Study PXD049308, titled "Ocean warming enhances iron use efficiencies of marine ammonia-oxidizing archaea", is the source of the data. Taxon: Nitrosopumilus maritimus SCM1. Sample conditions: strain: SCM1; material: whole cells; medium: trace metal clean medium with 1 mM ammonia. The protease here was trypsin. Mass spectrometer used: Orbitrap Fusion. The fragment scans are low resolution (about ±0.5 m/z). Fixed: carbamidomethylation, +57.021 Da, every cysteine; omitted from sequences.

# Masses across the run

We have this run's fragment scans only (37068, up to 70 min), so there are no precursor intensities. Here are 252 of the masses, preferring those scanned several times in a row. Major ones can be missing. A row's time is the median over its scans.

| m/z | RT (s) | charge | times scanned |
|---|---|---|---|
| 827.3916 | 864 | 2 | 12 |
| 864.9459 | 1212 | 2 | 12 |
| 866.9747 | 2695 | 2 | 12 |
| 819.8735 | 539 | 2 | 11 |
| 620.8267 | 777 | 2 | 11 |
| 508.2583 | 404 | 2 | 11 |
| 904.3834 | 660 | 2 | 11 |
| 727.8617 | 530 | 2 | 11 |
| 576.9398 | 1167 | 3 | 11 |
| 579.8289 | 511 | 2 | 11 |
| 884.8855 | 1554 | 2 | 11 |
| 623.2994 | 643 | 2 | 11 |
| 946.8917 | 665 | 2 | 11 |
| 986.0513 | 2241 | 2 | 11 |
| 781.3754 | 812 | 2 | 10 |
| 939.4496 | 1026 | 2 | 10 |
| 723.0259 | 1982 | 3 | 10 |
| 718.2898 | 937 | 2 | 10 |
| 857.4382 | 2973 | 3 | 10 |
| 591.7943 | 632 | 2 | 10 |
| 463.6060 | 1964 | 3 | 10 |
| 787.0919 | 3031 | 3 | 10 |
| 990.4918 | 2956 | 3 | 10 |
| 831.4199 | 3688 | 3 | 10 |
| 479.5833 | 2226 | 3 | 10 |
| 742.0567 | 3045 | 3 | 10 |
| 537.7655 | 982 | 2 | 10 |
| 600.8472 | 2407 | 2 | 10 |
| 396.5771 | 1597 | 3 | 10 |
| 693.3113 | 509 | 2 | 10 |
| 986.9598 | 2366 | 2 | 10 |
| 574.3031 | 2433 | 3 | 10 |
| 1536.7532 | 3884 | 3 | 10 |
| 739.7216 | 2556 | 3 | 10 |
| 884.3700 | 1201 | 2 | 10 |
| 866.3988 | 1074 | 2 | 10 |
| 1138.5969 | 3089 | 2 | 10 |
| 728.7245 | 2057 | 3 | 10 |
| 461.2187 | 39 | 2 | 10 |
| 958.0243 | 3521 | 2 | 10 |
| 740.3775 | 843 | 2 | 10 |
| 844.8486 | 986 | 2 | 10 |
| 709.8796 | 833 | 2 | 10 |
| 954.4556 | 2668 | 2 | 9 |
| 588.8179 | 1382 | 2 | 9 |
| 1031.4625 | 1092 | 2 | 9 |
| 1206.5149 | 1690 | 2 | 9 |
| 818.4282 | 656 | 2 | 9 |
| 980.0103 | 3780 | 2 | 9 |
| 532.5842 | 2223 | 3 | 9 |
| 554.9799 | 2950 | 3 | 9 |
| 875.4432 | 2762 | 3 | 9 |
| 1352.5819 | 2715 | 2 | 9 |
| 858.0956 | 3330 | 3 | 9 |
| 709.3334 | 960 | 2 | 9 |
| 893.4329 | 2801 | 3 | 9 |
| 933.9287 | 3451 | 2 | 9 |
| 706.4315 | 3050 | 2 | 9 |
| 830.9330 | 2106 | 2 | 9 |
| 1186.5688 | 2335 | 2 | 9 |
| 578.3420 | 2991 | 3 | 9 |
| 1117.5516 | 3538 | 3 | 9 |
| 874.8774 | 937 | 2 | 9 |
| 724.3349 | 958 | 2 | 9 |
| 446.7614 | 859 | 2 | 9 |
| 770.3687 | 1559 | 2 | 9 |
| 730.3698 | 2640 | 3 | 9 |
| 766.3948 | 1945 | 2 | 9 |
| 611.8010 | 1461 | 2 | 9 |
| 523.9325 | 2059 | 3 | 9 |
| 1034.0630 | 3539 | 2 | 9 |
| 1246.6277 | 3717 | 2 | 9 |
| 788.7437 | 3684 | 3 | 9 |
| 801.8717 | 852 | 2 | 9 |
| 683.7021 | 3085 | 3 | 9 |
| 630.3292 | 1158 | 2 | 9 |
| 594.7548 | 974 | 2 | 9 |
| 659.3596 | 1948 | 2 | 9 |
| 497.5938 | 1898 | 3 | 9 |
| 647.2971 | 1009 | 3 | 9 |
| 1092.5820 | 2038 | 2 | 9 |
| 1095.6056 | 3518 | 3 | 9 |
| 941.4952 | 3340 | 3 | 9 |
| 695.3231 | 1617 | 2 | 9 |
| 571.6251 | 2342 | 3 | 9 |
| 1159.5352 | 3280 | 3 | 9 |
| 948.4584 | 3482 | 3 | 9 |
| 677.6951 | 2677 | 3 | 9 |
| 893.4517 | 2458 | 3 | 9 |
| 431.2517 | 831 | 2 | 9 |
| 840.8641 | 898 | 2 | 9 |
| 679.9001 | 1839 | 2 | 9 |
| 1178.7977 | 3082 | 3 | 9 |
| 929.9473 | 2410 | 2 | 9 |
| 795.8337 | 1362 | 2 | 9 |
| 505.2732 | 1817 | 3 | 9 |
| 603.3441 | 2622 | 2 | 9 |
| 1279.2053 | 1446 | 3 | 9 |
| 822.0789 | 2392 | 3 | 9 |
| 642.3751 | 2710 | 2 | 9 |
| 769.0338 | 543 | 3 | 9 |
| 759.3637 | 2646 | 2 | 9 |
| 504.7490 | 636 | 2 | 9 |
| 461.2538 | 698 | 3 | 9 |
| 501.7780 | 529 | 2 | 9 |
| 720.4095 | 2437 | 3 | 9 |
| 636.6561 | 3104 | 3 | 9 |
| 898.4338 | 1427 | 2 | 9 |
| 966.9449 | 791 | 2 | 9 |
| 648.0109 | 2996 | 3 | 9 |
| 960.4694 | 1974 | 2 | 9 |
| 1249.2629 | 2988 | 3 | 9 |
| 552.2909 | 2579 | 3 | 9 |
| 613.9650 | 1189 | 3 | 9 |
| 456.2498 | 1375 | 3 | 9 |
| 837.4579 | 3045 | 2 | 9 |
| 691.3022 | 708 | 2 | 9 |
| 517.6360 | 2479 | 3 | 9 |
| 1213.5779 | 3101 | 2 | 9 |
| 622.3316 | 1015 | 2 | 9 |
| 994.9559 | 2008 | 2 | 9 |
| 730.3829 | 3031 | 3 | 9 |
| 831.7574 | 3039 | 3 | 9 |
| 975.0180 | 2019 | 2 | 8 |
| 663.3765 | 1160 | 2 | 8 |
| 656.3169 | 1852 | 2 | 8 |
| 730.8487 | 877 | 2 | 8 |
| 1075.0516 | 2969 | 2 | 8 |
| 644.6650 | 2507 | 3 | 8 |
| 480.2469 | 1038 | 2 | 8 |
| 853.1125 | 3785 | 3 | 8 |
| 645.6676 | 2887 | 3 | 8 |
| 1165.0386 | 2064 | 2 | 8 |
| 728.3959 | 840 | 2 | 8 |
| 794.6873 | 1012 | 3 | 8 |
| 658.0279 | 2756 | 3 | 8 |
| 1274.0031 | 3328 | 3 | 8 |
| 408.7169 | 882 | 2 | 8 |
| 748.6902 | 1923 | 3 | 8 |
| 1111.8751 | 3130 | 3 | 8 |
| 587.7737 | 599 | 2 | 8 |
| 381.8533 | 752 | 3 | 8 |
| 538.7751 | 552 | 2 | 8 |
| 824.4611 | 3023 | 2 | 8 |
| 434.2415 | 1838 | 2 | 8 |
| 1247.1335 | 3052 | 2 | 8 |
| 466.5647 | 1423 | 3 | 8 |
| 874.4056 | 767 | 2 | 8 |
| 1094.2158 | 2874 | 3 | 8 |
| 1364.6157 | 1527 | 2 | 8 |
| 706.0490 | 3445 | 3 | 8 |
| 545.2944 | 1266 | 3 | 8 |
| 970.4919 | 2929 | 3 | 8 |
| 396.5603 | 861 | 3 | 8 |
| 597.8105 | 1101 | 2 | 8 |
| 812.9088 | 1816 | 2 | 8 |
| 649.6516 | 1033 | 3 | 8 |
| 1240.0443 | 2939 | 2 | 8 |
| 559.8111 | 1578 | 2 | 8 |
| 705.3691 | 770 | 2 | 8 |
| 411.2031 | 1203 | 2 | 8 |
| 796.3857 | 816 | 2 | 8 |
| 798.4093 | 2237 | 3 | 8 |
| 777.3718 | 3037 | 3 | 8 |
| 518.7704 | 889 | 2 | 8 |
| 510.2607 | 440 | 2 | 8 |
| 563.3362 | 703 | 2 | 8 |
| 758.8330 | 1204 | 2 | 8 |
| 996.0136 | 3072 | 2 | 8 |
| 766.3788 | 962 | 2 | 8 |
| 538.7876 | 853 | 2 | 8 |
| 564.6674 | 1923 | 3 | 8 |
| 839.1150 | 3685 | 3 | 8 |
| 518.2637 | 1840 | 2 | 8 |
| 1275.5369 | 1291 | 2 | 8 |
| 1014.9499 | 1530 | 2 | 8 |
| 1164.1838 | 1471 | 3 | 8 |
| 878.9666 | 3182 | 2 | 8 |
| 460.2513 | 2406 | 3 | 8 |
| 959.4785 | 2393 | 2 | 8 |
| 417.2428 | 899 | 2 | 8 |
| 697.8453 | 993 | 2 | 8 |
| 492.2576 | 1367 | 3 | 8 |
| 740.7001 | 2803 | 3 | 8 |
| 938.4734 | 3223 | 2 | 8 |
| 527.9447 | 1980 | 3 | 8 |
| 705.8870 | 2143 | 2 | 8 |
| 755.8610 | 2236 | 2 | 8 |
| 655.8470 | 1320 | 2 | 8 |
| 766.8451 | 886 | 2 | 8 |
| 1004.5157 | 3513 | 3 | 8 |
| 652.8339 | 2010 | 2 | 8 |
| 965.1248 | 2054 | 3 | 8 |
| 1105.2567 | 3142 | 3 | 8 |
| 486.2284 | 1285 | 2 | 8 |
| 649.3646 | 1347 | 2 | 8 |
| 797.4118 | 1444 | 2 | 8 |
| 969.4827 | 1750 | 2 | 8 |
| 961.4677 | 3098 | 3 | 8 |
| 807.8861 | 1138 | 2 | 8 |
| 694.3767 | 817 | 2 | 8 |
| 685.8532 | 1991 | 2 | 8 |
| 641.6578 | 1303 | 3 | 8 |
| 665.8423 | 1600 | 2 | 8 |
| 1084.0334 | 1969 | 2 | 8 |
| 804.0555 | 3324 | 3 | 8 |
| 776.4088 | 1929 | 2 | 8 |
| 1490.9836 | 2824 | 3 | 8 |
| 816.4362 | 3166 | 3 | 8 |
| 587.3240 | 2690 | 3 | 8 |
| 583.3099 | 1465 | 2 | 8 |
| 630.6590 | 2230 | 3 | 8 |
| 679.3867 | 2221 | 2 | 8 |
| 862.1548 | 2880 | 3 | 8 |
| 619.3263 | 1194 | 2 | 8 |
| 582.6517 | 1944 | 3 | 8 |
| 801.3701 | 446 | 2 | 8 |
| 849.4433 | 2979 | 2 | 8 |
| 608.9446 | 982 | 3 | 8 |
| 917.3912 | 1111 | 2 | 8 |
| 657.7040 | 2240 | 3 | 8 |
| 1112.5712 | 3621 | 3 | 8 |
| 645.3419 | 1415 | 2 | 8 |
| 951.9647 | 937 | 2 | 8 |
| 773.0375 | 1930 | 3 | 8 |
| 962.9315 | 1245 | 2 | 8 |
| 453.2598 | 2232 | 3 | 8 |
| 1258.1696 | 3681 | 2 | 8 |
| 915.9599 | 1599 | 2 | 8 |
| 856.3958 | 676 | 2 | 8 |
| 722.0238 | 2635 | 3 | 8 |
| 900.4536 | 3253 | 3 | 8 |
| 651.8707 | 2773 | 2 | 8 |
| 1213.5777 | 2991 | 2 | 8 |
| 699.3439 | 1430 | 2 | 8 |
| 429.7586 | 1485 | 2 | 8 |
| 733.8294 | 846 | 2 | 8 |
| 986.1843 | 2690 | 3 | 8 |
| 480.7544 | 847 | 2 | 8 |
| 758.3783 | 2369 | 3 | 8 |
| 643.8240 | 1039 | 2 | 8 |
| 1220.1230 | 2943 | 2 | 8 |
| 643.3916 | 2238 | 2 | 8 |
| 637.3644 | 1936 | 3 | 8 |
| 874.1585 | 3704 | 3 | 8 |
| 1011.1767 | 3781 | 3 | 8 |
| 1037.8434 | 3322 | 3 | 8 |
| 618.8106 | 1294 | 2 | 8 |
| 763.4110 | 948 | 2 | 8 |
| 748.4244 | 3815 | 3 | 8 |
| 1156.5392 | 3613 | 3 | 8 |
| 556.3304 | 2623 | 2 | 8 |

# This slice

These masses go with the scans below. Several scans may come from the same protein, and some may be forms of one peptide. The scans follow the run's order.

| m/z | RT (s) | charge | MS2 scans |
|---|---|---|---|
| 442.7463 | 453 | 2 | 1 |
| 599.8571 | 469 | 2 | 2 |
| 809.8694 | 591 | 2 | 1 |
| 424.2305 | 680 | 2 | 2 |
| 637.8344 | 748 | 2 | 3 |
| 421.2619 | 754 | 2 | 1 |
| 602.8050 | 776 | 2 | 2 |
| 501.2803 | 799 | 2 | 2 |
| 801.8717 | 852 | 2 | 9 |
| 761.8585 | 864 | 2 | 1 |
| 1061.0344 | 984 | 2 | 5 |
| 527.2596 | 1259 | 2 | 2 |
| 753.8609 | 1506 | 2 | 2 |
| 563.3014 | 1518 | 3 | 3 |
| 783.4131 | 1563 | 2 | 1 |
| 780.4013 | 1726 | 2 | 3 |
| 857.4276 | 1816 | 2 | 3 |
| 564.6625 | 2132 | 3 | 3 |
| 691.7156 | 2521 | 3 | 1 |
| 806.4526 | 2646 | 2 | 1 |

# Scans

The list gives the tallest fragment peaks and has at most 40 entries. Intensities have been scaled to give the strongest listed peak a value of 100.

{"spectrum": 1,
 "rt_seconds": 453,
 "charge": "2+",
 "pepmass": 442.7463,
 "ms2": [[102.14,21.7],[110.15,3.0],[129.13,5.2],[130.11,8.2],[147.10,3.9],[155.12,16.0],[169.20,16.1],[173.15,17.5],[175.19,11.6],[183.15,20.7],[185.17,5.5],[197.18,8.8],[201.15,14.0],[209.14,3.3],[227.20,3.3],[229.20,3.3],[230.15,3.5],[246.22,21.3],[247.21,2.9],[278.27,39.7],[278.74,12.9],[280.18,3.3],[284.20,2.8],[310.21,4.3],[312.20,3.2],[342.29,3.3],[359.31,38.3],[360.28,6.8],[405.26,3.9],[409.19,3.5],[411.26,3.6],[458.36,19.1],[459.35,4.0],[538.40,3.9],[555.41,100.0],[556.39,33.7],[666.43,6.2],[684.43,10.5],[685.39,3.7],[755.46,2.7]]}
Putative peptide: EAEPVIAR
ID confidence: high
Protein: Nucleic acid binding OB-fold tRNA/helicase-type (Nmar_0089, A9A128)
Fragment ions: 102.14 [a1]; 173.15 [a2]; 175.19 [y1]; 183.15 [b2-H2O]; 201.15 [b2]; 229.20 [y2-NH3]; 246.22 [y2]; 278.27 [y5^2+]; 312.20 [b3-H2O]; 342.29 [y3-NH3]; 359.31 [y3]; 360.28 [y3 13C]; 409.19 [b4-H2O]; 458.36 [y4]; 459.35 [y4 13C]; 538.40 [y5-NH3]; 555.41 [y5]; 556.39 [y5 13C]; 666.43 [y6-H2O]; 684.43 [y6]; 685.39 [y6 13C]; 755.46 [y7]

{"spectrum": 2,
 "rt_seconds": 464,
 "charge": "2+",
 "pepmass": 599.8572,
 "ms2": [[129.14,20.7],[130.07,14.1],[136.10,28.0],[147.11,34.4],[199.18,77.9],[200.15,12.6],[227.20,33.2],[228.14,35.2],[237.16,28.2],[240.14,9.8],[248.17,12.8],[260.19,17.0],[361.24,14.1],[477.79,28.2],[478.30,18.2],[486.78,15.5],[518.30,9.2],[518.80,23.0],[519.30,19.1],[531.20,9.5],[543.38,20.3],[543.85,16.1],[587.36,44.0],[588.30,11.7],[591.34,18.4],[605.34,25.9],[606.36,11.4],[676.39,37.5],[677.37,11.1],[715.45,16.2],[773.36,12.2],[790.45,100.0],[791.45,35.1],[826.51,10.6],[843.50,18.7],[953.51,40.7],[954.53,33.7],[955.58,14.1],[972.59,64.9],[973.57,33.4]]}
Putative peptide: LIEQKPELTK
ID confidence: high
Protein: Nucleic acid binding OB-fold tRNA/helicase-type (Nmar_0089, A9A128)
Fragment ions: 129.14 [y1-H2O]; 147.11 [y1]; 199.18 [a2]; 227.20 [b2]; 248.17 [y2]; 361.24 [y3]; 477.79 [y8-H2O^2+]; 486.78 [y8^2+]; 543.38 [y9^2+]; 587.36 [y5]; 588.30 [y5 13C]; 715.45 [y6]; 826.51 [y7-NH3]; 843.50 [y7]; 972.59 [y8]; 973.57 [y8 13C]

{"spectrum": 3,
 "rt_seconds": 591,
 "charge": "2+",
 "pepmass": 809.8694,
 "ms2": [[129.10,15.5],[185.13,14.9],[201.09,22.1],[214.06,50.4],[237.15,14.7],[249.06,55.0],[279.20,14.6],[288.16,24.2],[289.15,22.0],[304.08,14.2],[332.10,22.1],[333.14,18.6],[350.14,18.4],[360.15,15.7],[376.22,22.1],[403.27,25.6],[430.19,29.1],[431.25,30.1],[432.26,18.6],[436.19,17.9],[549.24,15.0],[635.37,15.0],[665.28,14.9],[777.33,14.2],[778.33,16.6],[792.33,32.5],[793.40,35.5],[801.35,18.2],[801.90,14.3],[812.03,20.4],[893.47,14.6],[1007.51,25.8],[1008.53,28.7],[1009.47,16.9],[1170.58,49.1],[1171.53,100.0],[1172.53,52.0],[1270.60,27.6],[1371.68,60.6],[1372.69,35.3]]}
Putative peptide: TM(ox)TVYDDANSTASVK
ID confidence: fairly high
Protein: Nucleic acid binding OB-fold tRNA/helicase-type (Nmar_0089, A9A128)
Fragment ions: 129.10 [y1-H2O]; 249.06 [b2]; 332.10 [b3-H2O]; 350.14 [b3]; 431.25 [b4-H2O]; 635.37 [y12^2+]; 777.33 [y8]; 1007.51 [y10]; 1170.58 [y11]

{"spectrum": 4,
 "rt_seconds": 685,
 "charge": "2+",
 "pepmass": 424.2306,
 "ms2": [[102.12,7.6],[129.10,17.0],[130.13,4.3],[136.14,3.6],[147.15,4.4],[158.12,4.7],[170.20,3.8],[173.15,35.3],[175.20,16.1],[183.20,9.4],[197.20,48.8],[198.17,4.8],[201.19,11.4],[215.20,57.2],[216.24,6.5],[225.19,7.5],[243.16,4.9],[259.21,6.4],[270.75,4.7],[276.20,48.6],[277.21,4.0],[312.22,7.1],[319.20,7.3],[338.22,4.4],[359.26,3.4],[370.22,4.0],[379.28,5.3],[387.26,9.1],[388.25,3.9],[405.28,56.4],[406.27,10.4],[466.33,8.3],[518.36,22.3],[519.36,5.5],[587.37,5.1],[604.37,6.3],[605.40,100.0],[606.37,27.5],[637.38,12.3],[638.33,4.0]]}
Putative peptide: EISLETR
ID confidence: high
Protein: Nucleic acid binding OB-fold tRNA/helicase-type (Nmar_0089, A9A128)
Fragment ions: 102.12 [a1]; 158.12 [y1-NH3]; 175.20 [y1]; 215.20 [a2]; 225.19 [b2-H2O]; 243.16 [b2]; 259.21 [y2-NH3]; 276.20 [y2]; 312.22 [b3-H2O]; 387.26 [y3-H2O]; 405.28 [y3]; 406.27 [y3 13C]; 518.36 [y4]; 519.36 [y4 13C]; 587.37 [y5-H2O]; 605.40 [y5]; 606.37 [y5 13C]

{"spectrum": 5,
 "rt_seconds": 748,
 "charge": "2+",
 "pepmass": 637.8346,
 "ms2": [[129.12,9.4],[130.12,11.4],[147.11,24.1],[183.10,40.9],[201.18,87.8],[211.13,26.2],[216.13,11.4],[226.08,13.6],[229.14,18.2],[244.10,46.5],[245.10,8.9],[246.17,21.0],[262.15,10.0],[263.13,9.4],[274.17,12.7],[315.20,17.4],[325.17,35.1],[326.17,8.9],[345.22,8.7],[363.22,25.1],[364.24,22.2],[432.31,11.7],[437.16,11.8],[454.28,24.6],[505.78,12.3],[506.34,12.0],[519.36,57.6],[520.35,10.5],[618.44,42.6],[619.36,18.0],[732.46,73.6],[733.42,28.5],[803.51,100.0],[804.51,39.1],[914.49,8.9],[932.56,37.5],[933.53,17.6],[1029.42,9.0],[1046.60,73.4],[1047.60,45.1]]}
Putative peptide: EVNEANVSSVVK
ID confidence: high
Protein: Large ribosomal subunit protein P1 (rpl12, A9A571)
Fragment ions: 129.12 [y1-H2O]; 130.12 [y1-NH3]; 147.11 [y1]; 201.18 [a2]; 211.13 [b2-H2O]; 229.14 [b2]; 246.17 [y2]; 315.20 [a3]; 325.17 [b3-H2O]; 345.22 [y3]; 432.31 [y4]; 454.28 [b4-H2O]; 519.36 [y5]; 520.35 [y5 13C]; 618.44 [y6]; 619.36 [y6 13C]; 732.46 [y7]; 733.42 [y7 13C]; 803.51 [y8]; 804.51 [y8 13C]; 914.49 [y9-H2O]; 932.56 [y9]; 933.53 [y9 13C]; 1046.60 [y10]; 1047.60 [y10 13C]

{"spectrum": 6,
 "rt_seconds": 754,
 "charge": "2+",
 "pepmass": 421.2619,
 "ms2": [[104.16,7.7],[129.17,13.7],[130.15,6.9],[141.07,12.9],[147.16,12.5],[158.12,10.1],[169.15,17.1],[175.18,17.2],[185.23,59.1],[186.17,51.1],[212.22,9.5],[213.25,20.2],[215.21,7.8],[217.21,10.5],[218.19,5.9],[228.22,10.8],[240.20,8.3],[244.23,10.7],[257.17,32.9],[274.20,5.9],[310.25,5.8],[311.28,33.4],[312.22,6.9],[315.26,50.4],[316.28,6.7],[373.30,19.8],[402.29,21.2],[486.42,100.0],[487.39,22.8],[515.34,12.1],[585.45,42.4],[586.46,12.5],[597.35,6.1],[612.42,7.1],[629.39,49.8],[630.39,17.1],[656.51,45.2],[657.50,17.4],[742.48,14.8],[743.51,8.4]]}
Putative peptide: VLNLSPAK
ID confidence: high
Protein: Nucleic acid binding OB-fold tRNA/helicase-type (Nmar_0089, A9A128)
Fragment ions: 129.17 [y1-H2O]; 147.16 [y1]; 185.23 [a2]; 213.25 [b2]; 218.19 [y2]; 310.25 [b3-NH3]; 315.26 [y3]; 402.29 [y4]; 515.34 [y5]; 612.42 [y6-NH3]; 629.39 [y6]; 630.39 [y6 13C]; 742.48 [y7]; 743.51 [y7 13C]

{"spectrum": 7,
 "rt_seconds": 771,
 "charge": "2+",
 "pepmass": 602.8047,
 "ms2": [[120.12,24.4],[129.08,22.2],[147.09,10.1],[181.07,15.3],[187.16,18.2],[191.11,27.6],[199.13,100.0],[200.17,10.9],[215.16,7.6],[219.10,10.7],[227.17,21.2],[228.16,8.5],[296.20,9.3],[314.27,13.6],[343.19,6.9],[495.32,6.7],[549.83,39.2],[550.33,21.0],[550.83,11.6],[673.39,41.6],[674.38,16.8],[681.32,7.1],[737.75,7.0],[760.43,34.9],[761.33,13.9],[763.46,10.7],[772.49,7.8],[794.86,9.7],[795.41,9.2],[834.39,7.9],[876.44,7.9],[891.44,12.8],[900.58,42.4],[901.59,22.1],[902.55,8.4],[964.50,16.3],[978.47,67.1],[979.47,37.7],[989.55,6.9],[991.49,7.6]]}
Putative peptide: ILSMSPTENGR
ID confidence: fairly high
Protein: Nucleic acid binding OB-fold tRNA/helicase-type (Nmar_0089, A9A128)
Fragment ions: 199.13 [a2]; 215.16 [y2-NH3]; 227.17 [b2]; 296.20 [b3-H2O]; 314.27 [b3]; 673.39 [y6]; 674.38 [y6 13C]; 760.43 [y7]; 761.33 [y7 13C]; 891.44 [y8]; 978.47 [y9]; 979.47 [y9 13C]

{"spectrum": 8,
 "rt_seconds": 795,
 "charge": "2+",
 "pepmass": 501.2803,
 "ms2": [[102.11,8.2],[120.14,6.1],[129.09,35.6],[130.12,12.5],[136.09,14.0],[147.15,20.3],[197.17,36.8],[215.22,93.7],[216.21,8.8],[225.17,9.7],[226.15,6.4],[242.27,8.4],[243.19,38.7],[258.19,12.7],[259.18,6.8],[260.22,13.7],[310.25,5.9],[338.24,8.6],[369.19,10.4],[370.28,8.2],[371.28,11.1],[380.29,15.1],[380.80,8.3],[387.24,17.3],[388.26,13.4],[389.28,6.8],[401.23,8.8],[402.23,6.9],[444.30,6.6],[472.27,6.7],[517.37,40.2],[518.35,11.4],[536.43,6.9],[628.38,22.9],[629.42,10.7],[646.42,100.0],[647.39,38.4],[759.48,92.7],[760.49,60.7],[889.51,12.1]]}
Putative peptide: EIIEEQIK
ID confidence: high
Protein: Nucleic acid binding OB-fold tRNA/helicase-type (Nmar_0089, A9A128)
Fragment ions: 102.11 [a1]; 129.09 [y1-H2O]; 147.15 [y1]; 215.22 [a2]; 225.17 [b2-H2O]; 242.27 [y2-H2O]; 243.19 [b2]; 260.22 [y2]; 338.24 [b3-H2O]; 371.28 [y3-NH3 or y6-H2O^2+]; 380.29 [y6^2+]; 388.26 [y3]; 517.37 [y4]; 518.35 [y4 13C]; 628.38 [y5-H2O]; 629.42 [y5-H2O 13C]; 646.42 [y5]; 647.39 [y5 13C]; 759.48 [y6]

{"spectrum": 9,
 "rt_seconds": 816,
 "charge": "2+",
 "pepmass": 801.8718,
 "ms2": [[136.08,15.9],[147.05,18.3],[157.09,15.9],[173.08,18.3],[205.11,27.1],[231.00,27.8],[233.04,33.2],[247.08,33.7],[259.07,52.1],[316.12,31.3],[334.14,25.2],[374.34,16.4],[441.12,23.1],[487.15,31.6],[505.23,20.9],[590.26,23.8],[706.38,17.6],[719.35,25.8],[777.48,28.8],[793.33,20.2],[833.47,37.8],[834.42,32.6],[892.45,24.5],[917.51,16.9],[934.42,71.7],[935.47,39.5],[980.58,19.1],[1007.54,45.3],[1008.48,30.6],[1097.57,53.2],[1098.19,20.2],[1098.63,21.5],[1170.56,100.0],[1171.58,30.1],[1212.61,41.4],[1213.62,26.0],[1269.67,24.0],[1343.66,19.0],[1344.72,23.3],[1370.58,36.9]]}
Compared with scan 3, this peptide measures about 16.00 Da lighter. The peaks in common include scan 3's y8, y10 and y11. Moved by the same mass: scan 3's b2 to 233.04, b3 to 334.14.
Putative peptide: TMTVYDDANSTASVK
ID confidence: high
Protein: Nucleic acid binding OB-fold tRNA/helicase-type (Nmar_0089, A9A128)
Fragment ions: 136.08 [imm(Y)]; 147.05 [y1]; 205.11 [a2]; 233.04 [b2]; 316.12 [b3-H2O]; 334.14 [b3]; 505.23 [y5]; 706.38 [y7]; 777.48 [y8]; 892.45 [y9]; 1007.54 [y10]; 1008.48 [y10 13C]; 1170.56 [y11]; 1171.58 [y11 13C]; 1269.67 [y12]; 1370.58 [y13]

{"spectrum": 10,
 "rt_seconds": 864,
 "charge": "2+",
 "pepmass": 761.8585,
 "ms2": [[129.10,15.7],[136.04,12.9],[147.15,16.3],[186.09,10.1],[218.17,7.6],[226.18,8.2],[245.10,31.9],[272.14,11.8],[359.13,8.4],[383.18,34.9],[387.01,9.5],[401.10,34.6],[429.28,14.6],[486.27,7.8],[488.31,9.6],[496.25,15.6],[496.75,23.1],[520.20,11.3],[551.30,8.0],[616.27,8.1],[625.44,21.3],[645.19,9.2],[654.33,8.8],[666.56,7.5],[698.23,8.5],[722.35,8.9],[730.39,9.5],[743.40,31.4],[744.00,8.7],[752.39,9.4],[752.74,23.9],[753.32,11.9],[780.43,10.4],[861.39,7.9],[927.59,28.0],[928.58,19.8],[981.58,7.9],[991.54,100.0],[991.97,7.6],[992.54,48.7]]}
Putative peptide: DESSIPNM(ox)ISQSAK
ID confidence: fairly high
Protein: Nucleic acid binding OB-fold tRNA/helicase-type (Nmar_0089, A9A128)
Fragment ions: 129.10 [y1-H2O]; 147.15 [y1]; 218.17 [y2]; 245.10 [b2]; 401.10 [b4-H2O]; 496.75 [y9^2+]; 520.20 [y5]; 616.27 [y6-NH3]; 743.40 [b7]; 752.74 [precursor-H2O^2+]; 780.43 [y7]; 991.54 [y9]

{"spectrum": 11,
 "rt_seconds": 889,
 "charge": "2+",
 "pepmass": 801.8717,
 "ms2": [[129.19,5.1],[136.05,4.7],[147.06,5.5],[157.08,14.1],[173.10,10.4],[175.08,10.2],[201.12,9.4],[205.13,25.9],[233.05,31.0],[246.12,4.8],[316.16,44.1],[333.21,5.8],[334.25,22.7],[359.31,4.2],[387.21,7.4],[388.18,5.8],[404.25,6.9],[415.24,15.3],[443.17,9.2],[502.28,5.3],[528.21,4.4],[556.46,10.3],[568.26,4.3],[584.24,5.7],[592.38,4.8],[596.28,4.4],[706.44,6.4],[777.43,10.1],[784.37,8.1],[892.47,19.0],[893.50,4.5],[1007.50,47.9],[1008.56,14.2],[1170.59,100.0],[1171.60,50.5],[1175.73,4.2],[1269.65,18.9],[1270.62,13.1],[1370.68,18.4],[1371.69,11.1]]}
Same precursor as scan 9. The peaks in common include that scan's y1, y7, y8, y9, y10, y11, y12 and y13.
Putative peptide: TMTVYDDANSTASVK
ID confidence: high
Protein: Nucleic acid binding OB-fold tRNA/helicase-type (Nmar_0089, A9A128)
Fragment ions: 129.19 [y1-H2O]; 136.05 [imm(Y)]; 147.06 [y1]; 205.13 [a2]; 233.05 [b2]; 246.12 [y2]; 316.16 [b3-H2O]; 333.21 [y3]; 334.25 [b3]; 387.21 [y4-NH3]; 404.25 [y4]; 415.24 [b4-H2O]; 568.26 [a5]; 592.38 [y6]; 596.28 [b5]; 706.44 [y7]; 777.43 [y8]; 892.47 [y9]; 893.50 [y9 13C]; 1007.50 [y10]; 1008.56 [y10 13C]; 1170.59 [y11]; 1171.60 [y11 13C]; 1269.65 [y12]; 1370.68 [y13]; 1371.69 [y13 13C]

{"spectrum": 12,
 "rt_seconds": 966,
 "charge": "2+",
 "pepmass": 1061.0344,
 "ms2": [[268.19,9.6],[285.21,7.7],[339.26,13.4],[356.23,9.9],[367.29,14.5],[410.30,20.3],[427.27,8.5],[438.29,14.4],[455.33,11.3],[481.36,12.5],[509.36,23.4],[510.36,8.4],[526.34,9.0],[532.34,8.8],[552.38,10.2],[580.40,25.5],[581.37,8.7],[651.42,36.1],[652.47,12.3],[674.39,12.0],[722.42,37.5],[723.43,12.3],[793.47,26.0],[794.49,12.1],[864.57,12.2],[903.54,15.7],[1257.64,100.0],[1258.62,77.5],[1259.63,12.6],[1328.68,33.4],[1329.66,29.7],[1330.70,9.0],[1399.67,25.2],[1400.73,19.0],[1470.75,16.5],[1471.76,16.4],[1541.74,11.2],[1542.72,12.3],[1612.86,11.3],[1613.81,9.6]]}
Putative peptide: AAPVAVAAAAAPAADGGDAAAGGEAK
ID confidence: fairly high
Protein: Large ribosomal subunit protein P1 (rpl12, A9A571)
Fragment ions: 339.26 [b4]; 410.30 [b5]; 481.36 [a6]; 509.36 [b6]; 510.36 [b6 13C]; 532.34 [y6]; 552.38 [a7]; 580.40 [b7]; 581.37 [b7 13C]; 651.42 [b8]; 652.47 [b8 13C]; 674.39 [y8]; 722.42 [b9]; 723.43 [b9 13C]; 793.47 [b10]; 794.49 [b10 13C]; 864.57 [b11]; 903.54 [y11]; 1257.64 [y15]; 1258.62 [y15 13C]; 1328.68 [y16]; 1329.66 [y16 13C]; 1399.67 [y17]; 1400.73 [y17 13C]; 1470.75 [y18]; 1471.76 [y18 13C]; 1541.74 [y19]; 1542.72 [y19 13C]; 1612.86 [y20]; 1613.81 [y20 13C]

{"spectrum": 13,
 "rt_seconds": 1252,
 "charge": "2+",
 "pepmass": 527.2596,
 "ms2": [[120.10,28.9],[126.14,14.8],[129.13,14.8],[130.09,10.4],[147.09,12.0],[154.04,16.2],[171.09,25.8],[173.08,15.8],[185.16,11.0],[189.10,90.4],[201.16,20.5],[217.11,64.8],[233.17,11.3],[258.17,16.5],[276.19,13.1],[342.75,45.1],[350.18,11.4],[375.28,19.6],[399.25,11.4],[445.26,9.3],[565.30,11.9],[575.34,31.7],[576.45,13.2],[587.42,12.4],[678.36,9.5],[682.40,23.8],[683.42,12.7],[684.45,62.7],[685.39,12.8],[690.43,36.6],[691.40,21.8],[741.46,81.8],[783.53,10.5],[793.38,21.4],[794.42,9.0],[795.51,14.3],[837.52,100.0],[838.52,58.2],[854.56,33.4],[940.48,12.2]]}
Putative peptide: SEFDSLVEK
ID confidence: high
Protein: Nucleic acid binding OB-fold tRNA/helicase-type (Nmar_0089, A9A128)
Fragment ions: 120.10 [imm(F)]; 129.13 [y1-H2O]; 147.09 [y1]; 189.10 [a2]; 217.11 [b2]; 258.17 [y2-H2O]; 276.19 [y2]; 375.28 [y3]; 575.34 [y5]; 576.45 [y5 13C]; 690.43 [y6]; 837.52 [y7]; 838.52 [y7 13C]

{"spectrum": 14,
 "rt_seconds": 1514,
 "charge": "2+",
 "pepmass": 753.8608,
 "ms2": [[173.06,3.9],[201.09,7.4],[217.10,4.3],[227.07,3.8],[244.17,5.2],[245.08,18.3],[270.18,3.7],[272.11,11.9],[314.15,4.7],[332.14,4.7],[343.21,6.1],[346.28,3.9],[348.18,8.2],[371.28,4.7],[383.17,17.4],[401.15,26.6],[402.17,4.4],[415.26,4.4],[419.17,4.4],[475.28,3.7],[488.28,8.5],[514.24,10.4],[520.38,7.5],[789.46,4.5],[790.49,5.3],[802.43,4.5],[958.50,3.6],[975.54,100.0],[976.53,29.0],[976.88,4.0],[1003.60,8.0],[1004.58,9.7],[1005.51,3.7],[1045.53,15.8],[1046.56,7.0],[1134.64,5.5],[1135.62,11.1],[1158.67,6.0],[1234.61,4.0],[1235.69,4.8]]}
Against scan 10, this peptide measures about 16.00 Da lighter. Shared peaks include scan 10's b2 and y5. Shifted by that mass, divided by the ion's charge: that scan's y9 to 975.54, y9^2+ to 488.28.
Putative peptide: DESSIPNMISQSAK
ID confidence: fairly high
Protein: Nucleic acid binding OB-fold tRNA/helicase-type (Nmar_0089, A9A128)
Fragment ions: 201.09 [y2-NH3]; 217.10 [a2]; 227.07 [b2-H2O]; 245.08 [b2]; 314.15 [b3-H2O]; 332.14 [b3]; 383.17 [y7^2+]; 401.15 [b4-H2O]; 402.17 [b4-H2O 13C]; 415.26 [y4-H2O]; 419.17 [b4]; 488.28 [y9^2+]; 514.24 [b5-H2O]; 520.38 [y5]; 958.50 [y9-NH3]; 975.54 [y9]; 976.53 [y9 13C]; 1158.67 [y11-NH3]

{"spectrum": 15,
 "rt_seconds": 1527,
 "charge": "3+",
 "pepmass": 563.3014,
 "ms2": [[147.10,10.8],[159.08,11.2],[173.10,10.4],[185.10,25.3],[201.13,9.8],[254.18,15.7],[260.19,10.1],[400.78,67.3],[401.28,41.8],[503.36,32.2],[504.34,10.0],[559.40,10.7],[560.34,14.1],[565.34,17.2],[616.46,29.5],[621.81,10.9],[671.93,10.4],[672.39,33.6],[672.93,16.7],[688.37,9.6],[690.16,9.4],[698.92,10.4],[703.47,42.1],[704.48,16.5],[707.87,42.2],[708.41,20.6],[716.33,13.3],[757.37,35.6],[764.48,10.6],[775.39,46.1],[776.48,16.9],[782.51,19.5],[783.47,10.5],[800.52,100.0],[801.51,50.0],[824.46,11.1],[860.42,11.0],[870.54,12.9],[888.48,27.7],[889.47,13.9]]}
Putative peptide: KLDSDESIPSLSQIR
ID confidence: high
Protein: Nucleic acid binding OB-fold tRNA/helicase-type (Nmar_0089, A9A128)
Fragment ions: 400.78 [y7^2+]; 503.36 [y4]; 504.34 [y4 13C]; 559.40 [b5]; 565.34 [y10^2+]; 616.46 [y5]; 688.37 [b6]; 703.47 [y6]; 704.48 [y6 13C]; 757.37 [b14^2+]; 775.39 [b7]; 776.48 [b7 13C]; 782.51 [y7-H2O]; 783.47 [y7-H2O 13C]; 800.52 [y7]; 801.51 [y7 13C]; 888.48 [b8]; 889.47 [b8 13C]

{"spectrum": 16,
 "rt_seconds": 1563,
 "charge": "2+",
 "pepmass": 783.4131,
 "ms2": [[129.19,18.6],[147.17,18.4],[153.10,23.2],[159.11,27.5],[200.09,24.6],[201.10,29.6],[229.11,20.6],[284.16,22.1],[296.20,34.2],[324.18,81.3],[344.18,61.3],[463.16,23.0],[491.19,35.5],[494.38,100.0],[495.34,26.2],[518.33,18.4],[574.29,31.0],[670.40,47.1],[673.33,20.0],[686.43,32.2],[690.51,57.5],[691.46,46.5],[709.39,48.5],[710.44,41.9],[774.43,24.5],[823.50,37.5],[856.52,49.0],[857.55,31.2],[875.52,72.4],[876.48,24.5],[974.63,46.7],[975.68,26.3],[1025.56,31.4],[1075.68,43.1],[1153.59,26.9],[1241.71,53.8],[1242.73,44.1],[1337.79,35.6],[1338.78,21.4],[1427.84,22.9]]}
Putative peptide: PMDFTVGQPVPLHK
ID confidence: fairly high
Fragment ions: 129.19 [y1-H2O]; 147.17 [y1]; 201.10 [a2]; 229.11 [b2]; 284.16 [y2]; 344.18 [b3]; 463.16 [a4]; 491.19 [b4]; 494.38 [y4]; 495.34 [y4 13C]; 574.29 [b5-H2O]; 673.33 [b6-H2O]; 690.51 [y6]; 774.43 [precursor-H2O^2+]; 875.52 [y8]; 876.48 [b8]; 974.63 [y9]; 975.68 [y9 13C]; 1075.68 [y10]; 1337.79 [y12]; 1338.78 [y12 13C]

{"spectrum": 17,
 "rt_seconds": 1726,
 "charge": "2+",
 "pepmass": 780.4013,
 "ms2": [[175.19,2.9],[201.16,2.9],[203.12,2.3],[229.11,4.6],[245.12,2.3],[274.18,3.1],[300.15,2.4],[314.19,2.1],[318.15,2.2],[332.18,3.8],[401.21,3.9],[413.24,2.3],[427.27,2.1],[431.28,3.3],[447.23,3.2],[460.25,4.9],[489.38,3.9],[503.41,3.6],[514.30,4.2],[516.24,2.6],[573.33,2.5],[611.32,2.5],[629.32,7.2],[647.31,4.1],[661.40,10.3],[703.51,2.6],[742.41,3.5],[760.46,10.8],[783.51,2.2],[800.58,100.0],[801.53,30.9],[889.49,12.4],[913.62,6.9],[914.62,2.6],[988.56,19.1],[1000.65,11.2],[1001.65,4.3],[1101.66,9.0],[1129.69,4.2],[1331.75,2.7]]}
Compared with scan 15, the neutral mass is about 128.09 Da lighter. Recurring here: that scan's y4, y6 and y7. Shifted by that mass: that scan's b5 to 431.28 (b4 here), b7 to 647.31 (b6 here), b8 to 760.46 (b7 here).
Putative peptide: LDSDESIPSLSQIR
ID confidence: high
Protein: Nucleic acid binding OB-fold tRNA/helicase-type (Nmar_0089, A9A128)
Fragment ions: 175.19 [y1]; 201.16 [a2]; 229.11 [b2]; 413.24 [b4-H2O]; 431.28 [b4]; 503.41 [y4]; 629.32 [b6-H2O]; 647.31 [b6]; 703.51 [y6]; 742.41 [b7-H2O]; 760.46 [b7]; 783.51 [y7-NH3]; 800.58 [y7]; 801.53 [y7 13C]; 913.62 [y8]; 914.62 [y8 13C]; 1000.65 [y9]; 1001.65 [y9 13C]; 1129.69 [y10]; 1331.75 [y12]

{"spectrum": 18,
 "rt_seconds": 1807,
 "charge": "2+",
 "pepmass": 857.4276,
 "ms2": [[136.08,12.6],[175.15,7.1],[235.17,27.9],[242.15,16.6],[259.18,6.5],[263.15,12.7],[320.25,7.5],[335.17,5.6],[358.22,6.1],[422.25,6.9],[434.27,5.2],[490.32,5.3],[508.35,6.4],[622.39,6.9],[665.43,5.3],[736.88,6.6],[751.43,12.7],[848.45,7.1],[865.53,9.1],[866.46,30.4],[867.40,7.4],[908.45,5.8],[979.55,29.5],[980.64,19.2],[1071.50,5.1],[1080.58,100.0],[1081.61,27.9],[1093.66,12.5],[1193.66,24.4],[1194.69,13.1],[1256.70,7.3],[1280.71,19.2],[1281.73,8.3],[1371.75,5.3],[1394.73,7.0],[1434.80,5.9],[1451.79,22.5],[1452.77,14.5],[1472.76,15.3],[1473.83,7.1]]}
Putative peptide: VYGNSITLDENSFVR
ID confidence: high
Protein: Nucleic acid binding OB-fold tRNA/helicase-type (Nmar_0089, A9A128)
Fragment ions: 136.08 [imm(Y)]; 175.15 [y1]; 235.17 [a2]; 263.15 [b2]; 320.25 [b3]; 434.27 [b4]; 508.35 [y4]; 622.39 [y5]; 751.43 [y6]; 866.46 [y7]; 867.40 [y7 13C]; 979.55 [y8]; 980.64 [y8 13C]; 1080.58 [y9]; 1081.61 [y9 13C]; 1193.66 [y10]; 1194.69 [y10 13C]; 1280.71 [y11]; 1281.73 [y11 13C]; 1394.73 [y12]; 1434.80 [y13-NH3]; 1451.79 [y13]; 1452.77 [y13 13C]

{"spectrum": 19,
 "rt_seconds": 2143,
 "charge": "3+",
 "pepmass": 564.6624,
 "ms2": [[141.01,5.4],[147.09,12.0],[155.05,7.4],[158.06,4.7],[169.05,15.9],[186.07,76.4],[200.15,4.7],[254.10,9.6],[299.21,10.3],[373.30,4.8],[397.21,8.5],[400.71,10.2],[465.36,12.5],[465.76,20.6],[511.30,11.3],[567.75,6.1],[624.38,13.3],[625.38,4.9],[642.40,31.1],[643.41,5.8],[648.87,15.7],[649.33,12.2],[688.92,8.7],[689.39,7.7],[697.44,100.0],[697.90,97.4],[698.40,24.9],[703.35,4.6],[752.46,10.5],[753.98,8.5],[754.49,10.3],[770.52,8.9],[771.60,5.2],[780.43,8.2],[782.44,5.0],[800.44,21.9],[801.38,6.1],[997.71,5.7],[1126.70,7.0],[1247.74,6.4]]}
Putative peptide: ANLPGIENLKPGDLIK
ID confidence: high
Protein: Nucleic acid binding OB-fold tRNA/helicase-type (Nmar_0089, A9A128)
Fragment ions: 147.09 [y1]; 158.06 [a2]; 169.05 [b2-NH3]; 186.07 [b2]; 299.21 [b3]; 373.30 [y3]; 465.36 [y13^3+]; 624.38 [y6-H2O]; 642.40 [y6]; 643.41 [y6 13C]; 648.87 [y12^2+]; 697.44 [y13^2+]; 752.46 [y7-H2O]; 753.98 [y14^2+]; 770.52 [y7]; 771.60 [y7 13C]; 997.71 [y9]; 1126.70 [y10]

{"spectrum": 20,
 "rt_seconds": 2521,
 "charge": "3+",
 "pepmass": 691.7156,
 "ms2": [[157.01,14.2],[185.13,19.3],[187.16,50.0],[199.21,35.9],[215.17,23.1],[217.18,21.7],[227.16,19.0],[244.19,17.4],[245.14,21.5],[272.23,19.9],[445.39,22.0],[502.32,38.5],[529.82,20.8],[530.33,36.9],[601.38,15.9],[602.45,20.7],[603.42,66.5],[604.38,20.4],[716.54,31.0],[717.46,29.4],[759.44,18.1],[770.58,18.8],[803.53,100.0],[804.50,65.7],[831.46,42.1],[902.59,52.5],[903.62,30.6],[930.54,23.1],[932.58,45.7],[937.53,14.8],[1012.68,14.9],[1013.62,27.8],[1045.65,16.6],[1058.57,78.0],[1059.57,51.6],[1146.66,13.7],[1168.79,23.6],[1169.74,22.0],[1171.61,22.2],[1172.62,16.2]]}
Putative peptide: LIDKCELGEIVSITGLNAK
ID confidence: high
Protein: Nucleic acid binding OB-fold tRNA/helicase-type (Nmar_0089, A9A128)
Fragment ions: 199.21 [a2]; 227.16 [b2]; 445.39 [y4]; 502.32 [y5]; 529.82 [b9^2+]; 601.38 [y12^2+]; 602.45 [a5]; 603.42 [y6]; 604.38 [y6 13C]; 716.54 [y7]; 759.44 [b6]; 803.53 [y8]; 804.50 [y8 13C]; 902.59 [y9]; 903.62 [y9 13C]; 1058.57 [b9]; 1059.57 [b9 13C]; 1171.61 [b10]; 1172.62 [b10 13C]

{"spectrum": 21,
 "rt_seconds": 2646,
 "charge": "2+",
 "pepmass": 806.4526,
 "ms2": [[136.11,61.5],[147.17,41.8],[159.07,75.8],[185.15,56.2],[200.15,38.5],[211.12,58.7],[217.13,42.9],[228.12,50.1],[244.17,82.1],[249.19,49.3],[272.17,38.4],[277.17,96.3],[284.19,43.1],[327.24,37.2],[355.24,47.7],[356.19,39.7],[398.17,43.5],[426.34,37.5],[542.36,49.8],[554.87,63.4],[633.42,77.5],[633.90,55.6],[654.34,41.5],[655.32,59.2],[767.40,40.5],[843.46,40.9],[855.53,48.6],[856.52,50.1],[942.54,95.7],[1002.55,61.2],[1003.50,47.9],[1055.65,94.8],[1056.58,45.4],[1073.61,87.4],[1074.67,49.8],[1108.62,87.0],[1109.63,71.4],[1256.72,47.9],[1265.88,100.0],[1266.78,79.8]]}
Putative peptide: ALVAALADVNIDEAVK
ID confidence: fairly high
Protein: Large ribosomal subunit protein P1 (rpl12, A9A571)
Fragment ions: 147.17 [y1]; 185.15 [b2]; 228.12 [y2-H2O]; 284.19 [b3]; 355.24 [b4]; 426.34 [b5]; 1002.55 [y9]; 1003.50 [y9 13C]; 1073.61 [y10]; 1074.67 [y10 13C]

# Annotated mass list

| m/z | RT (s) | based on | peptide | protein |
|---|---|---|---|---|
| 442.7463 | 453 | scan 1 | EAEPVIAR | Nucleic acid binding OB-fold tRNA/helicase-type (A9A128) |
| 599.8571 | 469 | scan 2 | LIEQKPELTK | Nucleic acid binding OB-fold tRNA/helicase-type (A9A128) |
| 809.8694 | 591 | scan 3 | TM(ox)TVYDDANSTASVK | Nucleic acid binding OB-fold tRNA/helicase-type (A9A128) |
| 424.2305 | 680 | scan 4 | EISLETR | Nucleic acid binding OB-fold tRNA/helicase-type (A9A128) |
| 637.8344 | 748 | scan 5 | EVNEANVSSVVK | rpl12 |
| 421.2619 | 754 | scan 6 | VLNLSPAK | Nucleic acid binding OB-fold tRNA/helicase-type (A9A128) |
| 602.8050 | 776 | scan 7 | ILSMSPTENGR | Nucleic acid binding OB-fold tRNA/helicase-type (A9A128) |
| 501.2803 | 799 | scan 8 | EIIEEQIK | Nucleic acid binding OB-fold tRNA/helicase-type (A9A128) |
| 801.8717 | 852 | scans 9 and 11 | TMTVYDDANSTASVK | Nucleic acid binding OB-fold tRNA/helicase-type (A9A128) |
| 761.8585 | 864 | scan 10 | DESSIPNM(ox)ISQSAK | Nucleic acid binding OB-fold tRNA/helicase-type (A9A128) |
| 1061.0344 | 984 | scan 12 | AAPVAVAAAAAPAADGGDAAAGGEAK | rpl12 |
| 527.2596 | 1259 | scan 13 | SEFDSLVEK | Nucleic acid binding OB-fold tRNA/helicase-type (A9A128) |
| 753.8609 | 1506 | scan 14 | DESSIPNMISQSAK | Nucleic acid binding OB-fold tRNA/helicase-type (A9A128) |
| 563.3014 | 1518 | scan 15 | KLDSDESIPSLSQIR | Nucleic acid binding OB-fold tRNA/helicase-type (A9A128) |
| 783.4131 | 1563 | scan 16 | PMDFTVGQPVPLHK | - |
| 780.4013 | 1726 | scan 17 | LDSDESIPSLSQIR | Nucleic acid binding OB-fold tRNA/helicase-type (A9A128) |
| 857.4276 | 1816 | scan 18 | VYGNSITLDENSFVR | Nucleic acid binding OB-fold tRNA/helicase-type (A9A128) |
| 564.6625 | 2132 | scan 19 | ANLPGIENLKPGDLIK | Nucleic acid binding OB-fold tRNA/helicase-type (A9A128) |
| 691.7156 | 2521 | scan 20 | LIDKCELGEIVSITGLNAK | Nucleic acid binding OB-fold tRNA/helicase-type (A9A128) |
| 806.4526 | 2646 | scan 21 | ALVAALADVNIDEAVK | rpl12 |

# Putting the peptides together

- Scans 1, 2, 3, 4, 6, 7, 8, 9, 10, 11, 13, 14, 15, 17, 18, 19 and 20: 14 peptides of Nucleic acid binding OB-fold tRNA/helicase-type (Nmar_0089, A9A128). These scans cover residues 2-28, 75-89, 103-117, 123-138, 237-250, 282-300, 338-367 and 427-445 of its 466 residues.
- Scans 5, 12 and 21: 3 peptides of Large ribosomal subunit protein P1 (rpl12, A9A571). These scans cover residues 16-27 and 40-81 of its 105 residues.